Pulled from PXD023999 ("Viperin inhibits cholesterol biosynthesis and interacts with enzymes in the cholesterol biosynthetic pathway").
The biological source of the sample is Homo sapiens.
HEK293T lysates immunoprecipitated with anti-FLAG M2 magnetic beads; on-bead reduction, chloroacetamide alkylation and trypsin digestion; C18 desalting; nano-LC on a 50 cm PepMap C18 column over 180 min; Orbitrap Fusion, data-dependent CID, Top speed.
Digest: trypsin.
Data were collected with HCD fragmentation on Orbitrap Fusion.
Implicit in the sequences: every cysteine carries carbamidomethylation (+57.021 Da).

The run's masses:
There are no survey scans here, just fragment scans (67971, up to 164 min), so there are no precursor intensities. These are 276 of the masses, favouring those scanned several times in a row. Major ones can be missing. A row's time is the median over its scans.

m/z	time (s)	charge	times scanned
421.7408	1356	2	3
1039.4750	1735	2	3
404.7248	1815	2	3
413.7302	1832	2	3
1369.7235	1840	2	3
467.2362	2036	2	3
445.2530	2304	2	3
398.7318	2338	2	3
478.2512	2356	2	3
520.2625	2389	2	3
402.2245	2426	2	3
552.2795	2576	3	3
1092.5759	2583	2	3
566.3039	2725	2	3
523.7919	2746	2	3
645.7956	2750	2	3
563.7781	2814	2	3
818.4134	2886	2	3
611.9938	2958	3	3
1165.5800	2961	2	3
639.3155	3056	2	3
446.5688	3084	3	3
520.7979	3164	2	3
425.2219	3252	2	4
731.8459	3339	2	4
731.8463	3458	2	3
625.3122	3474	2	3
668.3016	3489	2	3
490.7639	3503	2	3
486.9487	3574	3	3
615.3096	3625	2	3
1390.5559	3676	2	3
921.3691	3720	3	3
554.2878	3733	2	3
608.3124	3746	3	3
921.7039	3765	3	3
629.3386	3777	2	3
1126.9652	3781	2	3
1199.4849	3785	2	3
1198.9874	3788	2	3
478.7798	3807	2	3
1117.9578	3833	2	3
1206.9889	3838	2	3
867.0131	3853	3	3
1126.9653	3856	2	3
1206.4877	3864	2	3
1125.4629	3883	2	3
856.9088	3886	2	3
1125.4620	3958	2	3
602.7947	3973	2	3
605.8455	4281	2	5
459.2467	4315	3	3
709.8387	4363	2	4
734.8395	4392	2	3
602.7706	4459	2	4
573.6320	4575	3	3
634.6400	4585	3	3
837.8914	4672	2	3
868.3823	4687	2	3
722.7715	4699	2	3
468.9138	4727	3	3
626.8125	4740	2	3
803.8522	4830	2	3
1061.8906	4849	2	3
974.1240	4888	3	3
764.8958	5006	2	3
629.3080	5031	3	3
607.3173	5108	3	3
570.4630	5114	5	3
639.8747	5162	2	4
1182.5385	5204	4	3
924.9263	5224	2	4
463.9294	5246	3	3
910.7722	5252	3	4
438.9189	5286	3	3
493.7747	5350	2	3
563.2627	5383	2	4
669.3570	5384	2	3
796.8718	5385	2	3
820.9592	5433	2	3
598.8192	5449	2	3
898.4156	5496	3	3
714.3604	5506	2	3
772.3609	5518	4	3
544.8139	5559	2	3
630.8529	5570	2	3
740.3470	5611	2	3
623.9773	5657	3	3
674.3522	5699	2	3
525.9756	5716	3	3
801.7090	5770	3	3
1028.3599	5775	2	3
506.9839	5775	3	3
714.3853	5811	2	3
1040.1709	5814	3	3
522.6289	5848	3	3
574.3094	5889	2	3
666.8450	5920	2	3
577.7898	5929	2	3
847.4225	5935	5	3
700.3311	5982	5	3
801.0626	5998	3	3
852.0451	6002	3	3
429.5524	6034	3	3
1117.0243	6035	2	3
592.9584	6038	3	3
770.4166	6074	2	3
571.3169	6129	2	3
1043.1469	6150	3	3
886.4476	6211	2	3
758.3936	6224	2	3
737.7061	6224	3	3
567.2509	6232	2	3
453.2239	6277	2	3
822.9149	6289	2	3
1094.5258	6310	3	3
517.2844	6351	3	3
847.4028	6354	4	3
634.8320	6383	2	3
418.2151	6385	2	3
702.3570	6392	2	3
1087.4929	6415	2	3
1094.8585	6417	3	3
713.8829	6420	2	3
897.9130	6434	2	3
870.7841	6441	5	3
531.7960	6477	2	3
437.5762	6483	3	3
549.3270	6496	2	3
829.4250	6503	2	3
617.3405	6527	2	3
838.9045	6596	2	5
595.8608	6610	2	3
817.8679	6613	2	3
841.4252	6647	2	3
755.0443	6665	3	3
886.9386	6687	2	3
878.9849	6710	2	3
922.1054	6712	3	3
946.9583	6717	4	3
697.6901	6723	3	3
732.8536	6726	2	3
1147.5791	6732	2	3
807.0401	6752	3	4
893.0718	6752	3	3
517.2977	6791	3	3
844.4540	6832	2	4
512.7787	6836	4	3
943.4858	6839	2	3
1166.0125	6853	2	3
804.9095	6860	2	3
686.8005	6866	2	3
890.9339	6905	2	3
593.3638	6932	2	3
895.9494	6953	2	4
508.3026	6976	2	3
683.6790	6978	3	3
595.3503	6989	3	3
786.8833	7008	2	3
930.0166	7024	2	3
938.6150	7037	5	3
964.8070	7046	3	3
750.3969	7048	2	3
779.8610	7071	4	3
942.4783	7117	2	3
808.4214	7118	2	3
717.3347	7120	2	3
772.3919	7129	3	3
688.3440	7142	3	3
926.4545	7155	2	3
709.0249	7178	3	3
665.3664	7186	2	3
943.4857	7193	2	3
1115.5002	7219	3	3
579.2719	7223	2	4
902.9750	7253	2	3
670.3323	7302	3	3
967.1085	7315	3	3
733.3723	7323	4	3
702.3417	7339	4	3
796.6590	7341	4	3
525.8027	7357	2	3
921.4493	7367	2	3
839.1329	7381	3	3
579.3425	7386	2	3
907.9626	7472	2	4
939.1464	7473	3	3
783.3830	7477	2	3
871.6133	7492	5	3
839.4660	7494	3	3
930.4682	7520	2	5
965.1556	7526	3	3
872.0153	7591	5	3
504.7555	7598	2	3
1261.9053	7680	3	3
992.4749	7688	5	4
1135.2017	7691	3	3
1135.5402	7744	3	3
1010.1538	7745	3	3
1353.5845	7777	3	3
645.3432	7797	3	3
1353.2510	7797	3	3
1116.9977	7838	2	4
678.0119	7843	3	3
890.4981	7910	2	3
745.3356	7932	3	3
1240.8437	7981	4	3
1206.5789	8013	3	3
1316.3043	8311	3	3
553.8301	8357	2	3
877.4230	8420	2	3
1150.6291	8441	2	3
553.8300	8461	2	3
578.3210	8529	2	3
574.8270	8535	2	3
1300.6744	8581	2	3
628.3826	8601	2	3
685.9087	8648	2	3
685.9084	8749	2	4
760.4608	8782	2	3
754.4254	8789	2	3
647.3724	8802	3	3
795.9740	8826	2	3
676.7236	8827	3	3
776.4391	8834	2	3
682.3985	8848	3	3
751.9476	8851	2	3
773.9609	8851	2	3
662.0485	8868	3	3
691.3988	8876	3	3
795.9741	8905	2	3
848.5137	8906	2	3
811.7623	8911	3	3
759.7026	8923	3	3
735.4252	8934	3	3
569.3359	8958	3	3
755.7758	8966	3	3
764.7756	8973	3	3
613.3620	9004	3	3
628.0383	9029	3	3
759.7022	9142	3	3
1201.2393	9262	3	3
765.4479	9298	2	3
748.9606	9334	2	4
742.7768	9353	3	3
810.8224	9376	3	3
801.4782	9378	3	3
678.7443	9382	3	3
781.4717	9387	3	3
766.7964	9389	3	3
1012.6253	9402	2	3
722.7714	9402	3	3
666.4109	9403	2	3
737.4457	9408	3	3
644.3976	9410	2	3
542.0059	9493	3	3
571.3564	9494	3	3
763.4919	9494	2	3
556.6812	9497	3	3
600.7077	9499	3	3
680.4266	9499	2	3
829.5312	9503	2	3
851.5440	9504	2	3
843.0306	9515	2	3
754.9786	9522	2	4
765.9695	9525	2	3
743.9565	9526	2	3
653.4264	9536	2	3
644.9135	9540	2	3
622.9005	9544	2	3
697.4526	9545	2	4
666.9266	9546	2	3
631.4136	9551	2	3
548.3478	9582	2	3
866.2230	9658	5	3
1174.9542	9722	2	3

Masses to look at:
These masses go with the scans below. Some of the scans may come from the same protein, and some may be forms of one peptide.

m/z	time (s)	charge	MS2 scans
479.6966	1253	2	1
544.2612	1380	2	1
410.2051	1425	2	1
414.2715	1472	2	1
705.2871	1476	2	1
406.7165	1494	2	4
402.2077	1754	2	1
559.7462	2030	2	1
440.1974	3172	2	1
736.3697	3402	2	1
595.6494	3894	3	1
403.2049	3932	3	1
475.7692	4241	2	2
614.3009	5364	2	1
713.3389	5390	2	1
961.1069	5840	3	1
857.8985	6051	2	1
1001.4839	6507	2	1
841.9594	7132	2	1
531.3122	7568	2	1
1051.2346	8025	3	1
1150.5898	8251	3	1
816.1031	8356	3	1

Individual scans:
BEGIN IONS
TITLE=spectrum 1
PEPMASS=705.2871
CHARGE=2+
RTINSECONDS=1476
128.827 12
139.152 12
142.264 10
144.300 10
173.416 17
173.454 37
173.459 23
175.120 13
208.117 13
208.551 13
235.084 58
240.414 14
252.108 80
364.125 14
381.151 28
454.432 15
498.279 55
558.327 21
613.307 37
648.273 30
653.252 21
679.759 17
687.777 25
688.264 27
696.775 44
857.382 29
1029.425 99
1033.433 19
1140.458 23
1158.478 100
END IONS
Annotation: 175.12 y1, 498.28 y4, 613.31 y5, 857.38 y7, 1029.43 y9, 1158.48 y10, 648.27 y11++, 252.11 b2, 381.15 b3, 1140.46 y10-H2O, 235.08 b2-NH3, 364.13 b3-NH3, 696.78 prec-NH3++
Peptide: NHEGDEDDSHVR
Assignment confidence: secure
Source protein: E3 ubiquitin-protein ligase CHIP (STUB1, Q9UNE7)

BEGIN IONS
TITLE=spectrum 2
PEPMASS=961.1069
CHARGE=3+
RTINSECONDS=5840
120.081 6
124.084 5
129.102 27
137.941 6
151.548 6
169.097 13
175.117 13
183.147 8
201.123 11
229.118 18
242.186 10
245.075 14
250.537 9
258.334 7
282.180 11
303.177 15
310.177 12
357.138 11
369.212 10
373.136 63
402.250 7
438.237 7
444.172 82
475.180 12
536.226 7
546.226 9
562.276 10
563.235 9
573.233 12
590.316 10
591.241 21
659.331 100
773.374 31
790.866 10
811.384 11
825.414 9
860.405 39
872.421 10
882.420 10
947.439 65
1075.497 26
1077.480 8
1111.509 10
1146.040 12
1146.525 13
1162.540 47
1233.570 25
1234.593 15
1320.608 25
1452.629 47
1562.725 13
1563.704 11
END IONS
Annotation: 175.12 y1, 303.18 y2, 402.25 y3, 562.28 y4, 659.33 y5, 773.37 y6, 860.41 y7, 947.44 y8, 1075.50 y9, 1162.54 y10, 1233.57 y11, 1320.61 y12, 1562.73 y14, 1146.04 y22++, 245.08 b2, 373.14 b3, 444.17 b4, 591.24 b5, 872.42 b8, 573.23 b5-H2O, 169.10 internal-PA, 201.12 internal-LS, 282.18 internal-PAL, 369.21 internal-PALS, 120.08 imm(F)
Peptide: DEQAFPALSSSSVNQSASQSSNPCVQR
Assignment confidence: secure
Source protein: OTU domain-containing protein 4 (OTUD4, Q01804)

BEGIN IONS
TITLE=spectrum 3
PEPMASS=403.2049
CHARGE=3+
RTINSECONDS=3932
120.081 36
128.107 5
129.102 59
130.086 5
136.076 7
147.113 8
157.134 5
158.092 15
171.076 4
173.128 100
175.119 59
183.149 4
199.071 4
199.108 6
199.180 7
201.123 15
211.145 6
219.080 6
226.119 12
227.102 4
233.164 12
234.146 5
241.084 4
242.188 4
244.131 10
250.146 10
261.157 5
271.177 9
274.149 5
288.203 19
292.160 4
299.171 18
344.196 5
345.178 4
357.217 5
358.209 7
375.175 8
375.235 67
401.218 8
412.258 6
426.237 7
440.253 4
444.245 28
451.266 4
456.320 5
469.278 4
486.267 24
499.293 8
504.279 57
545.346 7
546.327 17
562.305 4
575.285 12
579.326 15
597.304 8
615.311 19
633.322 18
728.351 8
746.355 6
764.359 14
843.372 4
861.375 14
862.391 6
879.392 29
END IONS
Annotation: 175.12 y1, 288.20 y2, 375.24 y3, 504.28 y4, 633.32 y5, 764.36 y6, 879.39 y7, 201.12 b2, 444.25 b4, 575.29 b5, 158.09 y1-NH3, 271.18 y2-NH3, 358.21 y3-NH3, 486.27 y4-H2O, 244.13 y4-NH3++, 615.31 y5-H2O, 746.36 y6-H2O, 861.38 y7-H2O, 426.24 b4-H2O, 173.13 a2, 242.19 internal-LK
Peptide: SLKDMEESIR
Assignment confidence: secure
Source protein: Glucosidase 2 subunit beta (PRKCSH, P14314)

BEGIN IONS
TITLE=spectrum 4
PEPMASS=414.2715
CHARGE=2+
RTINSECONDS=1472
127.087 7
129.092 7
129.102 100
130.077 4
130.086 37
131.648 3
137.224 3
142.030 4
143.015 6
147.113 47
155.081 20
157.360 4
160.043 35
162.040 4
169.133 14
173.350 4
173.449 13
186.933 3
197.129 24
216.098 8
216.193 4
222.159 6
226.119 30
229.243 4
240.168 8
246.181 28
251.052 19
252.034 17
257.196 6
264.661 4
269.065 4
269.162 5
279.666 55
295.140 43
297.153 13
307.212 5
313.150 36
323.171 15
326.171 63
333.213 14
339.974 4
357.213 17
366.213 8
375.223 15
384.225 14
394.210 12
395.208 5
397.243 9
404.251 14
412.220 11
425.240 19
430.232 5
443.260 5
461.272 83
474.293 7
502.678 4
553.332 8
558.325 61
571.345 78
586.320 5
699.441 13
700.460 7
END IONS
Annotation: 147.11 y1, 246.18 y2, 375.22 y3, 474.29 y4, 571.35 y5, 699.44 y6, 257.20 b2, 129.10 y1-H2O, 130.09 y1-NH3, 357.21 y3-H2O, 553.33 y5-H2O, 240.17 b2-NH3, 326.17 internal-PVE, 425.24 internal-PVEV
Peptide: KKPVEVK
Assignment confidence: secure
Source protein: FACT complex subunit SSRP1 (SSRP1, Q08945)

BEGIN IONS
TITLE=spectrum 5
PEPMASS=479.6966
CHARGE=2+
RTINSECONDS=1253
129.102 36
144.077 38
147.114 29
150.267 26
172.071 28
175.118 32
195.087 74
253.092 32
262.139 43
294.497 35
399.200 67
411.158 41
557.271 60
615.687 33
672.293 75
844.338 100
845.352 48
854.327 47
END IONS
Annotation: 147.11 y1, 262.14 y2, 399.20 y3, 557.27 y5, 672.29 y6, 844.34 y8, 172.07 b2, 129.10 y1-H2O, 144.08 a2, 253.09 internal-HD, 411.16 internal-DGTH
Peptide: NGDDGTHDK
Assignment confidence: secure
Source protein: Apoptotic chromatin condensation inducer in the nucleus (ACIN1, Q9UKV3)

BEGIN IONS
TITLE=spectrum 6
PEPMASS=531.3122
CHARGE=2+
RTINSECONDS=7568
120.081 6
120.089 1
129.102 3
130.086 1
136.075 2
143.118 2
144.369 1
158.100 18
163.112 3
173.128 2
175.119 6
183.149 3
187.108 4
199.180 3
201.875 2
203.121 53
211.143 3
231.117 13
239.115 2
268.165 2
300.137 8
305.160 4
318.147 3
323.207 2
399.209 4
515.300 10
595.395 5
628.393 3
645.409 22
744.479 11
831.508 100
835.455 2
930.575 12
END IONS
Annotation: 175.12 y1, 645.41 y5, 323.21 y5++, 744.48 y6, 831.51 y7, 930.58 y8, 231.12 b2, 318.15 b3, 305.16 y2-NH3, 515.30 y4-NH3, 300.14 b3-H2O, 399.21 b4-H2O, 203.12 a2, 183.15 internal-LP-CO, 187.11 internal-VS, 211.14 internal-LP, 120.08 imm(F)
Peptide: MVSVLPIFR
Assignment confidence: secure
Source protein: NHL repeat-containing protein 2 (NHLRC2, Q8NBF2)

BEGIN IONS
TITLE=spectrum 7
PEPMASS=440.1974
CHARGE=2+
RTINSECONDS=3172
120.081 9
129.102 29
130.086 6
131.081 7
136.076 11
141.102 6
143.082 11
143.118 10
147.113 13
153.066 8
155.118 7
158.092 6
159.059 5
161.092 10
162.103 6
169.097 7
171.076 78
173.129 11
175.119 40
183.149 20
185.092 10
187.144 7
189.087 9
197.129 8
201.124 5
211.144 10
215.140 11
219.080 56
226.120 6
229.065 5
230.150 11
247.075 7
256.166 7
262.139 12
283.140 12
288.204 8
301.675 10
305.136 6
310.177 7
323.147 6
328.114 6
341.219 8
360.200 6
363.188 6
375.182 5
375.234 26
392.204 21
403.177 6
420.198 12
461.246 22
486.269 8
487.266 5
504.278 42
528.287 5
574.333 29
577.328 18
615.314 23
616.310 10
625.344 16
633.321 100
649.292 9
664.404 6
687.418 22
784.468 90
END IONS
Relative to scan 3, the neutral mass is about 328.21 Da lighter. Recurring here: that scan's y1, y2, y3, y4 and y5. Moved by the same mass: that scan's b5 to 247.08 (b2 here).
Annotation: 175.12 y1, 288.20 y2, 375.23 y3, 504.28 y4, 633.32 y5, 247.08 b2, 158.09 y1-NH3, 486.27 y4-H2O, 615.31 y5-H2O, 229.07 b2-H2O, 219.08 a2
Peptide: DMEESIR
Assignment confidence: secure
Source protein: Glucosidase 2 subunit beta (PRKCSH, P14314)

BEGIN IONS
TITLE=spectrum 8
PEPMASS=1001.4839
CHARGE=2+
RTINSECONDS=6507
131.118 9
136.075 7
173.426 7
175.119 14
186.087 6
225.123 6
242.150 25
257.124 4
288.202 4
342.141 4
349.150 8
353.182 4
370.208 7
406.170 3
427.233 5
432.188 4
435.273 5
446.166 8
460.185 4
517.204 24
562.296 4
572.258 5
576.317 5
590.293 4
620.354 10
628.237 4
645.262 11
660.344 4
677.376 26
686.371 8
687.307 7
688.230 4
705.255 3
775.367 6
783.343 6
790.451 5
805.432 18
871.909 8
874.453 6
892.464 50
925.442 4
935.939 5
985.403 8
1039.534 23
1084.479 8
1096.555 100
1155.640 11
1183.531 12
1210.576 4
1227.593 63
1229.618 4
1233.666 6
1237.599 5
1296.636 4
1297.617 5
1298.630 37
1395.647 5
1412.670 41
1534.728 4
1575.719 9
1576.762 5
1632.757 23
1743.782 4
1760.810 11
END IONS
Annotation: 175.12 y1, 288.20 y2, 435.27 y3, 620.35 y5, 677.38 y6, 805.43 y7, 892.46 y8, 1039.53 y9, 1096.56 y10, 1227.59 y11, 1298.63 y12, 1412.67 y13, 1632.76 y15, 1760.81 y16, 242.15 b2, 370.21 b3, 427.23 b4, 590.29 b5, 775.37 b7, 660.34 y6-NH3, 874.45 y8-H2O, 1210.58 y11-NH3, 1395.65 y13-NH3, 1743.78 y16-NH3, 871.91 y16-H2O++, 935.94 y17-H2O++, 225.12 b2-NH3, 353.18 b3-NH3, 687.31 b6-NH3, 562.30 a5, 186.09 internal-QG, 257.12 internal-QQ, 349.15 internal-QGY, 406.17 internal-GYNA, 136.08 imm(Y)
Peptide: LQQGYNAMGFSQGGQFLR
Assignment confidence: secure
Source protein: Palmitoyl-protein thioesterase 1 (PPT1, P50897)
Likely interfering peptide: TDMDNQIVVSDYAQMDR [z=2] - 705.26 b6, 783.34 y6, 985.40 y8, 1084.48 y9

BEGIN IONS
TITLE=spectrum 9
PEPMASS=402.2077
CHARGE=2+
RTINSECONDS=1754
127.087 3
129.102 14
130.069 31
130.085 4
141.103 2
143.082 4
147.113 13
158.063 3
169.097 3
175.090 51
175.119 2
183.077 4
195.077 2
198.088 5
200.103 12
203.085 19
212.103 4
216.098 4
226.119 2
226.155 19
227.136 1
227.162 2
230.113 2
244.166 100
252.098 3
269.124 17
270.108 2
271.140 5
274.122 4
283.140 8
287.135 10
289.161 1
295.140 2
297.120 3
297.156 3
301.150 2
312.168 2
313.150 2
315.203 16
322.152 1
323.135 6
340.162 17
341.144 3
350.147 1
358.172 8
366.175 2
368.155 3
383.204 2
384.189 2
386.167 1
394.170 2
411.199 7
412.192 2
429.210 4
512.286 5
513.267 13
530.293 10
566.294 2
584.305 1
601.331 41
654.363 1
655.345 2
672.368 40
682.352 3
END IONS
Annotation: 147.11 y1, 244.17 y2, 315.20 y3, 530.29 y5, 601.33 y6, 672.37 y7, 203.09 b2, 274.12 b3, 129.10 y1-H2O, 130.09 y1-NH3, 226.16 y2-H2O, 227.14 y2-NH3, 512.29 y5-H2O, 513.27 y5-NH3, 584.31 y6-NH3, 654.36 y7-H2O, 655.35 y7-NH3, 175.09 a2, 141.10 internal-AP-CO, 143.08 internal-AA, 169.10 internal-AP, 198.09 internal-QS-H2O, 200.10 internal-AQ, 216.10 internal-QS, 269.12 internal-AQS-H2O, 271.14 internal-AAQ, 287.14 internal-AQS, 358.17 internal-AAQS, 384.19 internal-QSAP
Peptide: MAAQSAPK
Assignment confidence: secure
Source protein: Chromatin target of PRMT1 protein (CHTOP, Q9Y3Y2)

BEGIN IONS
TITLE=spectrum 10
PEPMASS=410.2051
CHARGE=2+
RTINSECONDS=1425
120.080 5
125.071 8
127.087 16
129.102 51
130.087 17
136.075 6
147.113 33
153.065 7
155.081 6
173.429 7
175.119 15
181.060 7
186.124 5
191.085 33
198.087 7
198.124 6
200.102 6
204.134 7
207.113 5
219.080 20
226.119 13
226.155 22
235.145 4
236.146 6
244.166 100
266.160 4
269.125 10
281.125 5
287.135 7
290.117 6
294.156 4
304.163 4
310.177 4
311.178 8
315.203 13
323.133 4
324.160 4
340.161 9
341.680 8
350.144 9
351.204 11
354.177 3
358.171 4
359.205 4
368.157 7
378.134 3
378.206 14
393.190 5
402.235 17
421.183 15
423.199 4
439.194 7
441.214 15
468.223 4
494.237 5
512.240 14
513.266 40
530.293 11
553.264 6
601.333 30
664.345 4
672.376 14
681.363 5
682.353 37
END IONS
Against scan 9, the neutral mass is about 15.99 Da heavier. Shared peaks include that scan's y1, y2, y3, y5 and y6. Moved by the same mass: scan 9's b2 to 219.08, b3 to 290.12.
Annotation: 147.11 y1, 244.17 y2, 315.20 y3, 402.24 y4, 530.29 y5, 601.33 y6, 219.08 b2, 290.12 b3, 129.10 y1-H2O, 130.09 y1-NH3, 226.16 y2-H2O, 513.27 y5-NH3, 155.08 b2-CH4SO, 226.12 b3-CH4SO, 354.18 b4-CH4SO, 191.09 a2, 378.21 prec-CH4SO++, 200.10 internal-AQ, 269.13 internal-AQS-H2O, 287.14 internal-AQS, 358.17 internal-AAQS
Peptide: M[Oxidation]AAQSAPK
Assignment confidence: secure
Source protein: Chromatin target of PRMT1 protein (CHTOP, Q9Y3Y2)

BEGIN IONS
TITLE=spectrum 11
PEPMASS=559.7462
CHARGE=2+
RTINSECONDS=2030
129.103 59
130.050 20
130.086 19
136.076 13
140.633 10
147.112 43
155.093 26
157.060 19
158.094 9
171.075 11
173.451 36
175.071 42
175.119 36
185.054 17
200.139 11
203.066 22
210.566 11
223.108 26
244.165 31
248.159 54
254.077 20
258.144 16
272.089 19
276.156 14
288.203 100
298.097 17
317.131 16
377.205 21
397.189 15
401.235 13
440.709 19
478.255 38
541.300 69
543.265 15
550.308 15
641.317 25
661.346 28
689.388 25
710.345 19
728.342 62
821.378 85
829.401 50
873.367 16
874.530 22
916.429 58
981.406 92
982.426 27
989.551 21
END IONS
Annotation: 147.11 y1, 248.16 y2, 377.21 y3, 478.26 y4, 641.32 y5, 728.34 y6, 829.40 y7, 916.43 y8, 203.07 b2, 129.10 y1-H2O, 130.09 y1-NH3, 710.35 y6-H2O, 185.05 b2-H2O, 272.09 b3-H2O, 175.07 a2, 136.08 imm(Y)
Peptide: DSSTSYTETK
Assignment confidence: secure
Source protein: Apoptotic chromatin condensation inducer in the nucleus (ACIN1, Q9UKV3)

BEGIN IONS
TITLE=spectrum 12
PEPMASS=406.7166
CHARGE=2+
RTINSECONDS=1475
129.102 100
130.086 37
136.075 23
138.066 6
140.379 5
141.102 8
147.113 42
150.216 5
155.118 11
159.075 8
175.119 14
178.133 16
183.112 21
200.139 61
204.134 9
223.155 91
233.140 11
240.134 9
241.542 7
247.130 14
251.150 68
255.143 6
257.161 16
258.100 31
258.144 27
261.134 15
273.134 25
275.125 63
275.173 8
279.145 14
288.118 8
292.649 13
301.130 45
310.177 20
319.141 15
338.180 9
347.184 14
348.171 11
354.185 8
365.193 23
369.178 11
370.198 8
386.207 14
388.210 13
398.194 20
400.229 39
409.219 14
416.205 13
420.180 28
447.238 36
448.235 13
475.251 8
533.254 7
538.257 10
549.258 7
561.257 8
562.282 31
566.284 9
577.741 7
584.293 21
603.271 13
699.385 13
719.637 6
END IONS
Annotation: 147.11 y1, 275.17 y2, 475.25 y4, 562.28 y5, 251.15 b2, 338.18 b3, 409.22 b4, 538.26 b5, 129.10 y1-H2O, 130.09 y1-NH3, 257.16 y2-H2O, 258.14 y2-NH3, 386.21 y3-H2O, 273.13 y5-NH3++, 233.14 b2-H2O, 223.16 a2, 288.12 internal-SAE
Peptide: HISAEQK
Assignment confidence: secure
Source protein: MLX-interacting protein (MLXIP, Q9HAP2) (or a close relative)

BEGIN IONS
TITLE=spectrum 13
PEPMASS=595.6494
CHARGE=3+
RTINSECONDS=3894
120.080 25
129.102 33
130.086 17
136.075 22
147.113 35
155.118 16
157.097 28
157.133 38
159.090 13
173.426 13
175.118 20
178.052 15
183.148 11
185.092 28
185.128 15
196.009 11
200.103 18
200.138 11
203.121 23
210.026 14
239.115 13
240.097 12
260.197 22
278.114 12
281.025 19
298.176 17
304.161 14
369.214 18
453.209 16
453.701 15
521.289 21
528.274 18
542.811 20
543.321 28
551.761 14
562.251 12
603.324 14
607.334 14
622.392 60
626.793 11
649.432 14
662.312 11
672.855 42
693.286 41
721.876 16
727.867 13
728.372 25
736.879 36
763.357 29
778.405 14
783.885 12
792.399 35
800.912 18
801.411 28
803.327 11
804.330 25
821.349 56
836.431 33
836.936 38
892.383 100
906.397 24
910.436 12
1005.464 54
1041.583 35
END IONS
Annotation: 147.11 y1, 260.20 y2, 542.81 y10++, 607.33 y11++, 672.86 y12++, 736.88 y13++, 800.91 y14++, 836.43 y15++, 185.13 b2, 727.87 b13++, 129.10 y1-H2O, 130.09 y1-NH3, 728.37 y13-NH3++, 792.40 y14-NH3++, 157.13 a2, 801.41 y14++ 13C, 836.94 y15++ 13C
Peptide: LAQQMEN[Deamidated]RPSVQAALK
Assignment confidence: favoured
Alternative assignments: LAQQMENRPSVQ[Deamidated]AALK (outside chance)
Localization is not certain.
Source protein: Chromatin target of PRMT1 protein (CHTOP, Q9Y3Y2)

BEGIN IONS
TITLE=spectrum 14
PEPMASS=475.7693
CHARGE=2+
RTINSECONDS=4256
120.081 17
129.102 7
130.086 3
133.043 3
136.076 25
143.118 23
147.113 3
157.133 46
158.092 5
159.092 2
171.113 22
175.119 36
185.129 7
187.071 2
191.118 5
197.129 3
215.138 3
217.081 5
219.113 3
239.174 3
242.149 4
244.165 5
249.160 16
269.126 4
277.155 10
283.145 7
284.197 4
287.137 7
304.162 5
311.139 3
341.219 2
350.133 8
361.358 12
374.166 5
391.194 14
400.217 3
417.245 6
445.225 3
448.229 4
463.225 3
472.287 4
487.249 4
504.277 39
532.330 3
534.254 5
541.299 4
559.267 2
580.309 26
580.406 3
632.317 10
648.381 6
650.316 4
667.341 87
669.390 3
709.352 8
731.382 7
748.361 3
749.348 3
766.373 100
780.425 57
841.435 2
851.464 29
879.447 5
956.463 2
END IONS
Annotation: 175.12 y1, 304.16 y2, 391.19 y3, 504.28 y4, 667.34 y5, 780.43 y6, 851.46 y7, 171.11 b2, 284.20 b3, 158.09 y1-NH3, 287.14 y2-NH3, 374.17 y3-NH3, 487.25 y4-NH3, 650.32 y5-NH3, 143.12 a2, 217.08 internal-SE, 249.16 internal-IY-CO, 277.16 internal-IY, 136.08 imm(Y)
Peptide: VAIYLSER
Assignment confidence: secure
Source protein: NADPH-dependent 3-demethoxyubiquinone 3-hydroxylase, mitochondrial (COQ7, Q99807)
Likely interfering peptide: ALGEYLER [z=2] - 185.13 b2, 242.15 b3, 417.25 y3, 534.25 b5, 580.31 y4, 709.35 y5, 766.37 y6

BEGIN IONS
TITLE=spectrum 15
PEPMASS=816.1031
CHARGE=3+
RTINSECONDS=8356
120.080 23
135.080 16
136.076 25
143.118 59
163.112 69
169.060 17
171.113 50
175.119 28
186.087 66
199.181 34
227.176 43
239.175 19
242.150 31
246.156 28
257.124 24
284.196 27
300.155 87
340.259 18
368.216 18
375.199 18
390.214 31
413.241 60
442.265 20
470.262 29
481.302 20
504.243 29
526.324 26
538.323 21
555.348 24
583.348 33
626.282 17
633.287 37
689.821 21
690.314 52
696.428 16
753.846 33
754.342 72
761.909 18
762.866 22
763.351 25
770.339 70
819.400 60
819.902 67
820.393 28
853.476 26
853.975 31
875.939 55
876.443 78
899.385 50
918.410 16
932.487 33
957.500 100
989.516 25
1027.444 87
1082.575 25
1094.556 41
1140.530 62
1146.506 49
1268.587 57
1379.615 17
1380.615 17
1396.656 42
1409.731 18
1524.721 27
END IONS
Annotation: 175.12 y1, 246.16 y2, 375.20 y3, 504.24 y4, 633.29 y5, 770.34 y6, 899.39 y7, 1027.44 y8, 1140.53 y9, 1268.59 y10, 1396.66 y11, 1524.72 y12, 762.87 y12++, 819.40 y13++, 875.94 y14++, 932.49 y15++, 171.11 b2, 284.20 b3, 470.26 b5, 583.35 b6, 696.43 b7, 626.28 y10-NH3++, 1379.62 y11-NH3, 689.82 y11-H2O++, 690.31 y11-NH3++, 753.85 y12-H2O++, 754.34 y12-NH3++, 143.12 a2, 442.27 a5, 555.35 a6, 199.18 internal-LL-CO, 227.18 internal-LL, 242.15 internal-LQ, 257.12 internal-QQ, 300.16 internal-LGE, 340.26 internal-LIL, 413.24 internal-LLGE, 819.90 y13++ 13C, 876.44 y14++ 13C, 1380.62 y11-NH3 13C
Peptide: GLLGELILLQQQIQEHEEEAR
Assignment confidence: secure
Source protein: Isoform 2 of Dynamin-like GTPase OPA1, mitochondrial (OPA1, O60313-2) (or a close relative)

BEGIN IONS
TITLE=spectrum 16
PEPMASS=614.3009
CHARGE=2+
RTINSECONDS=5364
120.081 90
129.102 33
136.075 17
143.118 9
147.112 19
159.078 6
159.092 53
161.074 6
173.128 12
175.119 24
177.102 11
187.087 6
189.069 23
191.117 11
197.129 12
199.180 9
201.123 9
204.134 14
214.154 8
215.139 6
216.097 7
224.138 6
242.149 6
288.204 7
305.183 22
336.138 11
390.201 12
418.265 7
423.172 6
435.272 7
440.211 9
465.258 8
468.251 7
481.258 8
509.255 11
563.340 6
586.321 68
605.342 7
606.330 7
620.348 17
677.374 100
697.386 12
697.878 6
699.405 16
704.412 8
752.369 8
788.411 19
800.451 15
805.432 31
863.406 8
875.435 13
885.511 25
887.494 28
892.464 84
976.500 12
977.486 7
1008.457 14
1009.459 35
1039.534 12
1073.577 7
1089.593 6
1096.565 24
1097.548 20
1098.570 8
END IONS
Relative to scan 8, the neutral mass is about 774.37 Da lighter. The peaks in common include scan 8's y2, y3, y5, y6, y7, y8, y9 and y10.
Annotation: 175.12 y1, 288.20 y2, 435.27 y3, 620.35 y5, 677.37 y6, 805.43 y7, 892.46 y8, 1039.53 y9, 1096.57 y10, 189.07 b2, 336.14 b3, 423.17 b4, 788.41 y7-NH3, 875.44 y8-NH3, 161.07 a2, 216.10 internal-SQ, 120.08 imm(F)
Peptide: MGFSQGGQFLR
Assignment confidence: secure
Source protein: Palmitoyl-protein thioesterase 1 (PPT1, P50897)

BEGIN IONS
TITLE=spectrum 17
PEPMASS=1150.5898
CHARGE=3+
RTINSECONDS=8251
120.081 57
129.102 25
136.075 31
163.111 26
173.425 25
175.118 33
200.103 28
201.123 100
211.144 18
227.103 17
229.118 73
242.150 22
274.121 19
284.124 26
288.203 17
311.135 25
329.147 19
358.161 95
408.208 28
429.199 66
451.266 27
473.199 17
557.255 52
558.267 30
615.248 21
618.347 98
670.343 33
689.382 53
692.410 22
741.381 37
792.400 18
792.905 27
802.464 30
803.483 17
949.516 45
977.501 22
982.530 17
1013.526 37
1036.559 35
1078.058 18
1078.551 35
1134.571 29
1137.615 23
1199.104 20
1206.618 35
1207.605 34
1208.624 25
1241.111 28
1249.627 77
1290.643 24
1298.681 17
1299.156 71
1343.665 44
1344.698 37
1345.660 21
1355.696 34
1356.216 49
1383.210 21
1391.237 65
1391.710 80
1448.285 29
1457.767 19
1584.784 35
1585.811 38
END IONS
Annotation: 175.12 y1, 288.20 y2, 451.27 y3, 692.41 y5, 949.52 y7, 1078.55 y8, 1206.62 y9, 1343.67 y10, 1584.78 y12, 792.91 y12++, 977.50 y15++, 1298.68 y21++, 229.12 b2, 358.16 b3, 429.20 b4, 557.26 b5, 670.34 b6, 741.38 b7, 1036.56 b10-H2O, 201.12 a2, 311.14 internal-EAQ-H2O, 329.15 internal-EAQ, 473.20 internal-TENQ, 136.08 imm(Y)
Peptide: DLEAQIAIVTENQALQQQLHQEQEQLYLR
Assignment confidence: secure
Source protein: CDP-diacylglycerol--glycerol-3-phosphate 3-phosphatidyltransferase, mitochondrial (PGS1, Q32NB8)

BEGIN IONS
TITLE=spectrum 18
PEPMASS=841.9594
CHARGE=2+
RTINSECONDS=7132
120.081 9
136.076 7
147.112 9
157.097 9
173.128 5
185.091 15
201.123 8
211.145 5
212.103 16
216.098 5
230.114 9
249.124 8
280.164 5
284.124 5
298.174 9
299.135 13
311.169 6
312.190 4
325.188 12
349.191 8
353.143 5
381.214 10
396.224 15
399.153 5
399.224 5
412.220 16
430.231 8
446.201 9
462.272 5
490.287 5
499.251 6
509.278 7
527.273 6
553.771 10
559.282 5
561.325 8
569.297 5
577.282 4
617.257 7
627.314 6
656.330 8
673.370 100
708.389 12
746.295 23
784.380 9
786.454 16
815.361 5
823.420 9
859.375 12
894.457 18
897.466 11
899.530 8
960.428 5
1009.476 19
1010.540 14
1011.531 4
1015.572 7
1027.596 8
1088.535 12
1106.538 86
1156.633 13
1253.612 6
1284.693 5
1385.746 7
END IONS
Annotation: 147.11 y1, 349.19 y3, 462.27 y4, 673.37 y6, 786.45 y7, 899.53 y8, 1027.60 y9, 1156.63 y10, 1284.69 y11, 1385.75 y12, 185.09 b2, 298.17 b3, 399.22 b4, 527.27 b5, 656.33 b6, 784.38 b7, 897.47 b8, 1010.54 b9, 559.28 y5-NH3, 280.16 b3-H2O, 381.21 b4-H2O, 509.28 b5-H2O, 157.10 a2, 211.15 internal-PL, 212.10 internal-PN, 230.11 internal-TQ, 312.19 internal-PLT, 325.19 internal-IPN, 396.22 internal-PNLA, 499.25 internal-QEQL
Peptide: SPLTQEQLIPNLAMK
Assignment confidence: secure
Source protein: E3 ubiquitin-protein ligase CHIP (STUB1, Q9UNE7)

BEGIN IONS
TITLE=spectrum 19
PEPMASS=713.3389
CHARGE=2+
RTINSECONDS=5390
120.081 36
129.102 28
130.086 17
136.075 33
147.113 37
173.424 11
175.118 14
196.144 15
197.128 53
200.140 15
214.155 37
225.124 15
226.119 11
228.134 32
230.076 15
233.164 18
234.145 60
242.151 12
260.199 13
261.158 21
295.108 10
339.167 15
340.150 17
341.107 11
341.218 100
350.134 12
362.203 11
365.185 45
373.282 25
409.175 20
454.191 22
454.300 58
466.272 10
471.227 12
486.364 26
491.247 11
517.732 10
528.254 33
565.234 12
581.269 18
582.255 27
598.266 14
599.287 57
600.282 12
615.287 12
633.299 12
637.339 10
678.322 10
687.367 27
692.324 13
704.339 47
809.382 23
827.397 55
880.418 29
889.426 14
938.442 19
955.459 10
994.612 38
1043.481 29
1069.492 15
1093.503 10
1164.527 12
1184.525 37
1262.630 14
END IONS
Annotation: 147.11 y1, 234.15 y2, 365.19 y3, 528.25 y4, 955.46 y8, 1069.49 y9, 1184.53 y10, 242.15 b2, 471.23 b4, 599.29 b5, 827.40 b7, 129.10 y1-H2O, 130.09 y1-NH3, 938.44 y8-NH3, 225.12 b2-NH3, 339.17 b3-H2O, 340.15 b3-NH3, 454.19 b4-NH3, 581.27 b5-H2O, 582.26 b5-NH3, 809.38 b7-H2O, 880.42 b8-H2O, 1043.48 b9-H2O, 214.16 a2, 704.34 prec-H2O++, 230.08 internal-DN, 350.13 internal-DAY, 136.08 imm(Y)
Peptide: QLDNQLDAYMSK
Assignment confidence: secure
Source protein: Chromatin target of PRMT1 protein (CHTOP, Q9Y3Y2)

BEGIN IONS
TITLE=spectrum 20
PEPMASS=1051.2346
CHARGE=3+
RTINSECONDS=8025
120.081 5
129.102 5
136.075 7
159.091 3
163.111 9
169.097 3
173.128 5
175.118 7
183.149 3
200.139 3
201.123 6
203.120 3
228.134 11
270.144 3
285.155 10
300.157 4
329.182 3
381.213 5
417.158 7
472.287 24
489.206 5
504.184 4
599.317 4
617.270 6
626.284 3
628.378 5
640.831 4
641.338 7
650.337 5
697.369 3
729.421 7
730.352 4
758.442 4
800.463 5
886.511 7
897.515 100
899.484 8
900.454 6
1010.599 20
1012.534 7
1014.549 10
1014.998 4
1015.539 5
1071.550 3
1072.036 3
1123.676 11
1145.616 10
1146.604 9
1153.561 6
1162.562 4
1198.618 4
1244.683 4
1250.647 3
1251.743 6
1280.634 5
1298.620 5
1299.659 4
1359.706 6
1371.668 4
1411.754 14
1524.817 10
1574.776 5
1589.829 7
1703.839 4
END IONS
Annotation: 175.12 y1, 472.29 y4, 628.38 y6, 729.42 y7, 800.46 y8, 897.52 y9, 1010.60 y10, 1123.68 y11, 1251.74 y12, 1012.53 b8, 599.32 b10++, 1411.75 b12, 1524.82 b13, 228.13 y4-NH3++, 1280.63 b11-H2O, 640.83 b11-H2O++, 697.37 b12-H2O++, 169.10 internal-PA, 173.13 internal-IS-CO, 201.12 internal-IS, 270.14 internal-PAT, 329.18 internal-ATGV, 417.16 internal-CQQ, 504.18 internal-SCQQ, 641.34 b11-H2O++ 13C
Peptide: LREEIEELNATIISCQQLLPATGVPVTR picked at isotope +1
Assignment confidence: probable
Source protein: MLX-interacting protein (MLXIP, Q9HAP2)

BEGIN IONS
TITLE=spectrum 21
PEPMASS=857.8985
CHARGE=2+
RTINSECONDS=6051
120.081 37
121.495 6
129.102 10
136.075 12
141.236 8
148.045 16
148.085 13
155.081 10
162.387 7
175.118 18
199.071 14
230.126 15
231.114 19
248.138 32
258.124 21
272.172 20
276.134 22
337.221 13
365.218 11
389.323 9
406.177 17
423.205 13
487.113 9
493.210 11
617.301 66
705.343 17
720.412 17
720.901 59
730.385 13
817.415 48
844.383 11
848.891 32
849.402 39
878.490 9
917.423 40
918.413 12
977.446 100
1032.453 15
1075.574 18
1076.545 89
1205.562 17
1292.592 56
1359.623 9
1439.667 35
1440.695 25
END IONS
Annotation: 175.12 y1, 617.30 y5, 730.39 y6, 817.42 y7, 977.45 y8, 1205.56 y10, 1292.59 y11, 1439.67 y12, 276.13 b2, 423.21 b3, 258.12 b2-H2O, 406.18 b3-NH3, 493.21 b4-NH3, 248.14 a2, 848.89 prec-H2O++, 120.08 imm(F)
Peptide: QFFSEVCSLGQQER
Assignment confidence: secure
Source protein: CDP-diacylglycerol--glycerol-3-phosphate 3-phosphatidyltransferase, mitochondrial (PGS1, Q32NB8)

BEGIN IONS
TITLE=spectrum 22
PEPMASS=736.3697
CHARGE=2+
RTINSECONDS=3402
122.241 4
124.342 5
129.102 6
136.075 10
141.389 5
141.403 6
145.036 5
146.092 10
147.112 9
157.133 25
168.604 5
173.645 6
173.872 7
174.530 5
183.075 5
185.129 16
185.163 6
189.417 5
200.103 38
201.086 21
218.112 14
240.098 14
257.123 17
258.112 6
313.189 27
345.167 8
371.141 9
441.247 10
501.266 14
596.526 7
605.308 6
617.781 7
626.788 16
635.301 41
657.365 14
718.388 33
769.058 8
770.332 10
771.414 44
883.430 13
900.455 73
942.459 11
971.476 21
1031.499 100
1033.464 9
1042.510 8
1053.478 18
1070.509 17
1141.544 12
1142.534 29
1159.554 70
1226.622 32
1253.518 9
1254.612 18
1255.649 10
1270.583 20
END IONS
Annotation: 218.11 y2, 501.27 y5, 657.37 y6, 771.41 y7, 900.46 y8, 1031.50 y9, 1159.55 y10, 185.13 b2, 313.19 b3, 441.25 b4, 971.48 b8, 1254.61 b11, 200.10 y2-H2O, 201.09 y2-NH3, 883.43 y8-NH3, 1141.54 y10-H2O, 1142.53 y10-NH3, 1270.58 y11-NH3, 635.30 y11-H2O++, 157.13 a2, 257.12 internal-QQ
Peptide: LAQQMENRPSVQA
Assignment confidence: secure
Source protein: Chromatin target of PRMT1 protein (CHTOP, Q9Y3Y2)

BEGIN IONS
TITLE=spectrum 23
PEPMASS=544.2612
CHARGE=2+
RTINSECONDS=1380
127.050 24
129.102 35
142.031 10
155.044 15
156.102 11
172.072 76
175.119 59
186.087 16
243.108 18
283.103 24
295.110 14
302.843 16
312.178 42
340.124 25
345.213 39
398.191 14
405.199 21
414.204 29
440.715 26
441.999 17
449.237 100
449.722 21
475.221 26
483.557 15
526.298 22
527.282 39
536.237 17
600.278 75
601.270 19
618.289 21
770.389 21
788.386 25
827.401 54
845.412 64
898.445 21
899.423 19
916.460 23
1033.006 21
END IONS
Annotation: none made
Peptide: none found

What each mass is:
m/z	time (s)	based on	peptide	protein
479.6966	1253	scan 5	NGDDGTHDK	ACIN1
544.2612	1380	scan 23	no label	-
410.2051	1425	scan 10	M[Oxidation]AAQSAPK	CHTOP
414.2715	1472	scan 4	KKPVEVK	SSRP1
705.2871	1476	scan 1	NHEGDEDDSHVR	STUB1
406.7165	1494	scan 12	HISAEQK	MLXIP (or a close relative)
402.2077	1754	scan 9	MAAQSAPK	CHTOP
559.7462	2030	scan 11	DSSTSYTETK	ACIN1
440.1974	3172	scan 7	DMEESIR	PRKCSH
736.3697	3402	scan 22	LAQQMENRPSVQA	CHTOP
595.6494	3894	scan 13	LAQQMEN[Deamidated]RPSVQAALK (site uncertain)	CHTOP
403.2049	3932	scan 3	SLKDMEESIR	PRKCSH
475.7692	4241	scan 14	VAIYLSER	COQ7
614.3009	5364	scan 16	MGFSQGGQFLR	PPT1
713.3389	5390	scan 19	QLDNQLDAYMSK	CHTOP
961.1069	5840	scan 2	DEQAFPALSSSSVNQSASQSSNPCVQR	OTUD4
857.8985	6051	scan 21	QFFSEVCSLGQQER	PGS1
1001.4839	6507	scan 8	LQQGYNAMGFSQGGQFLR	PPT1
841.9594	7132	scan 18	SPLTQEQLIPNLAMK	STUB1
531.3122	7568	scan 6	MVSVLPIFR	NHLRC2
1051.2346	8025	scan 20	LREEIEELNATIISCQQLLPATGVPVTR picked at isotope +1	MLXIP
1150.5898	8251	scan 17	DLEAQIAIVTENQALQQQLHQEQEQLYLR	PGS1
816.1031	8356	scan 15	GLLGELILLQQQIQEHEEEAR	OPA1 (or a close relative)

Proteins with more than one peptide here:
- Scans 1 and 18: 2 peptides of E3 ubiquitin-protein ligase CHIP (STUB1, Q9UNE7). These scans cover residues 183-194 and 273-287 of its 303 residues.
- Scans 3 and 7: 2 peptides of Glucosidase 2 subunit beta (PRKCSH, P14314). These scans cover residues 383-392 of its 528 residues.
- Scans 5 and 11: 2 peptides of Apoptotic chromatin condensation inducer in the nucleus (ACIN1, Q9UKV3). These scans cover residues 663-672 and 905-913 of its 1341 residues.
- Scans 8 and 16: 2 peptides of Palmitoyl-protein thioesterase 1 (PPT1, P50897). These scans cover residues 105-122 of its 306 residues.
- Scans 9, 10, 13, 19 and 22: 4 peptides of Chromatin target of PRMT1 protein (CHTOP, Q9Y3Y2). These scans cover residues 1-8, 55-70 and 215-226 of its 248 residues.
- Scans 12 and 20: 2 peptides of MLX-interacting protein (MLXIP, Q9HAP2). These scans cover residues 724-730 and 783-810 of its 919 residues. 1 of the peptides could also come from a close relative.
- Scans 17 and 21: 2 peptides of CDP-diacylglycerol--glycerol-3-phosphate 3-phosphatidyltransferase, mitochondrial (PGS1, Q32NB8). These scans cover residues 438-451 and 497-525 of its 556 residues.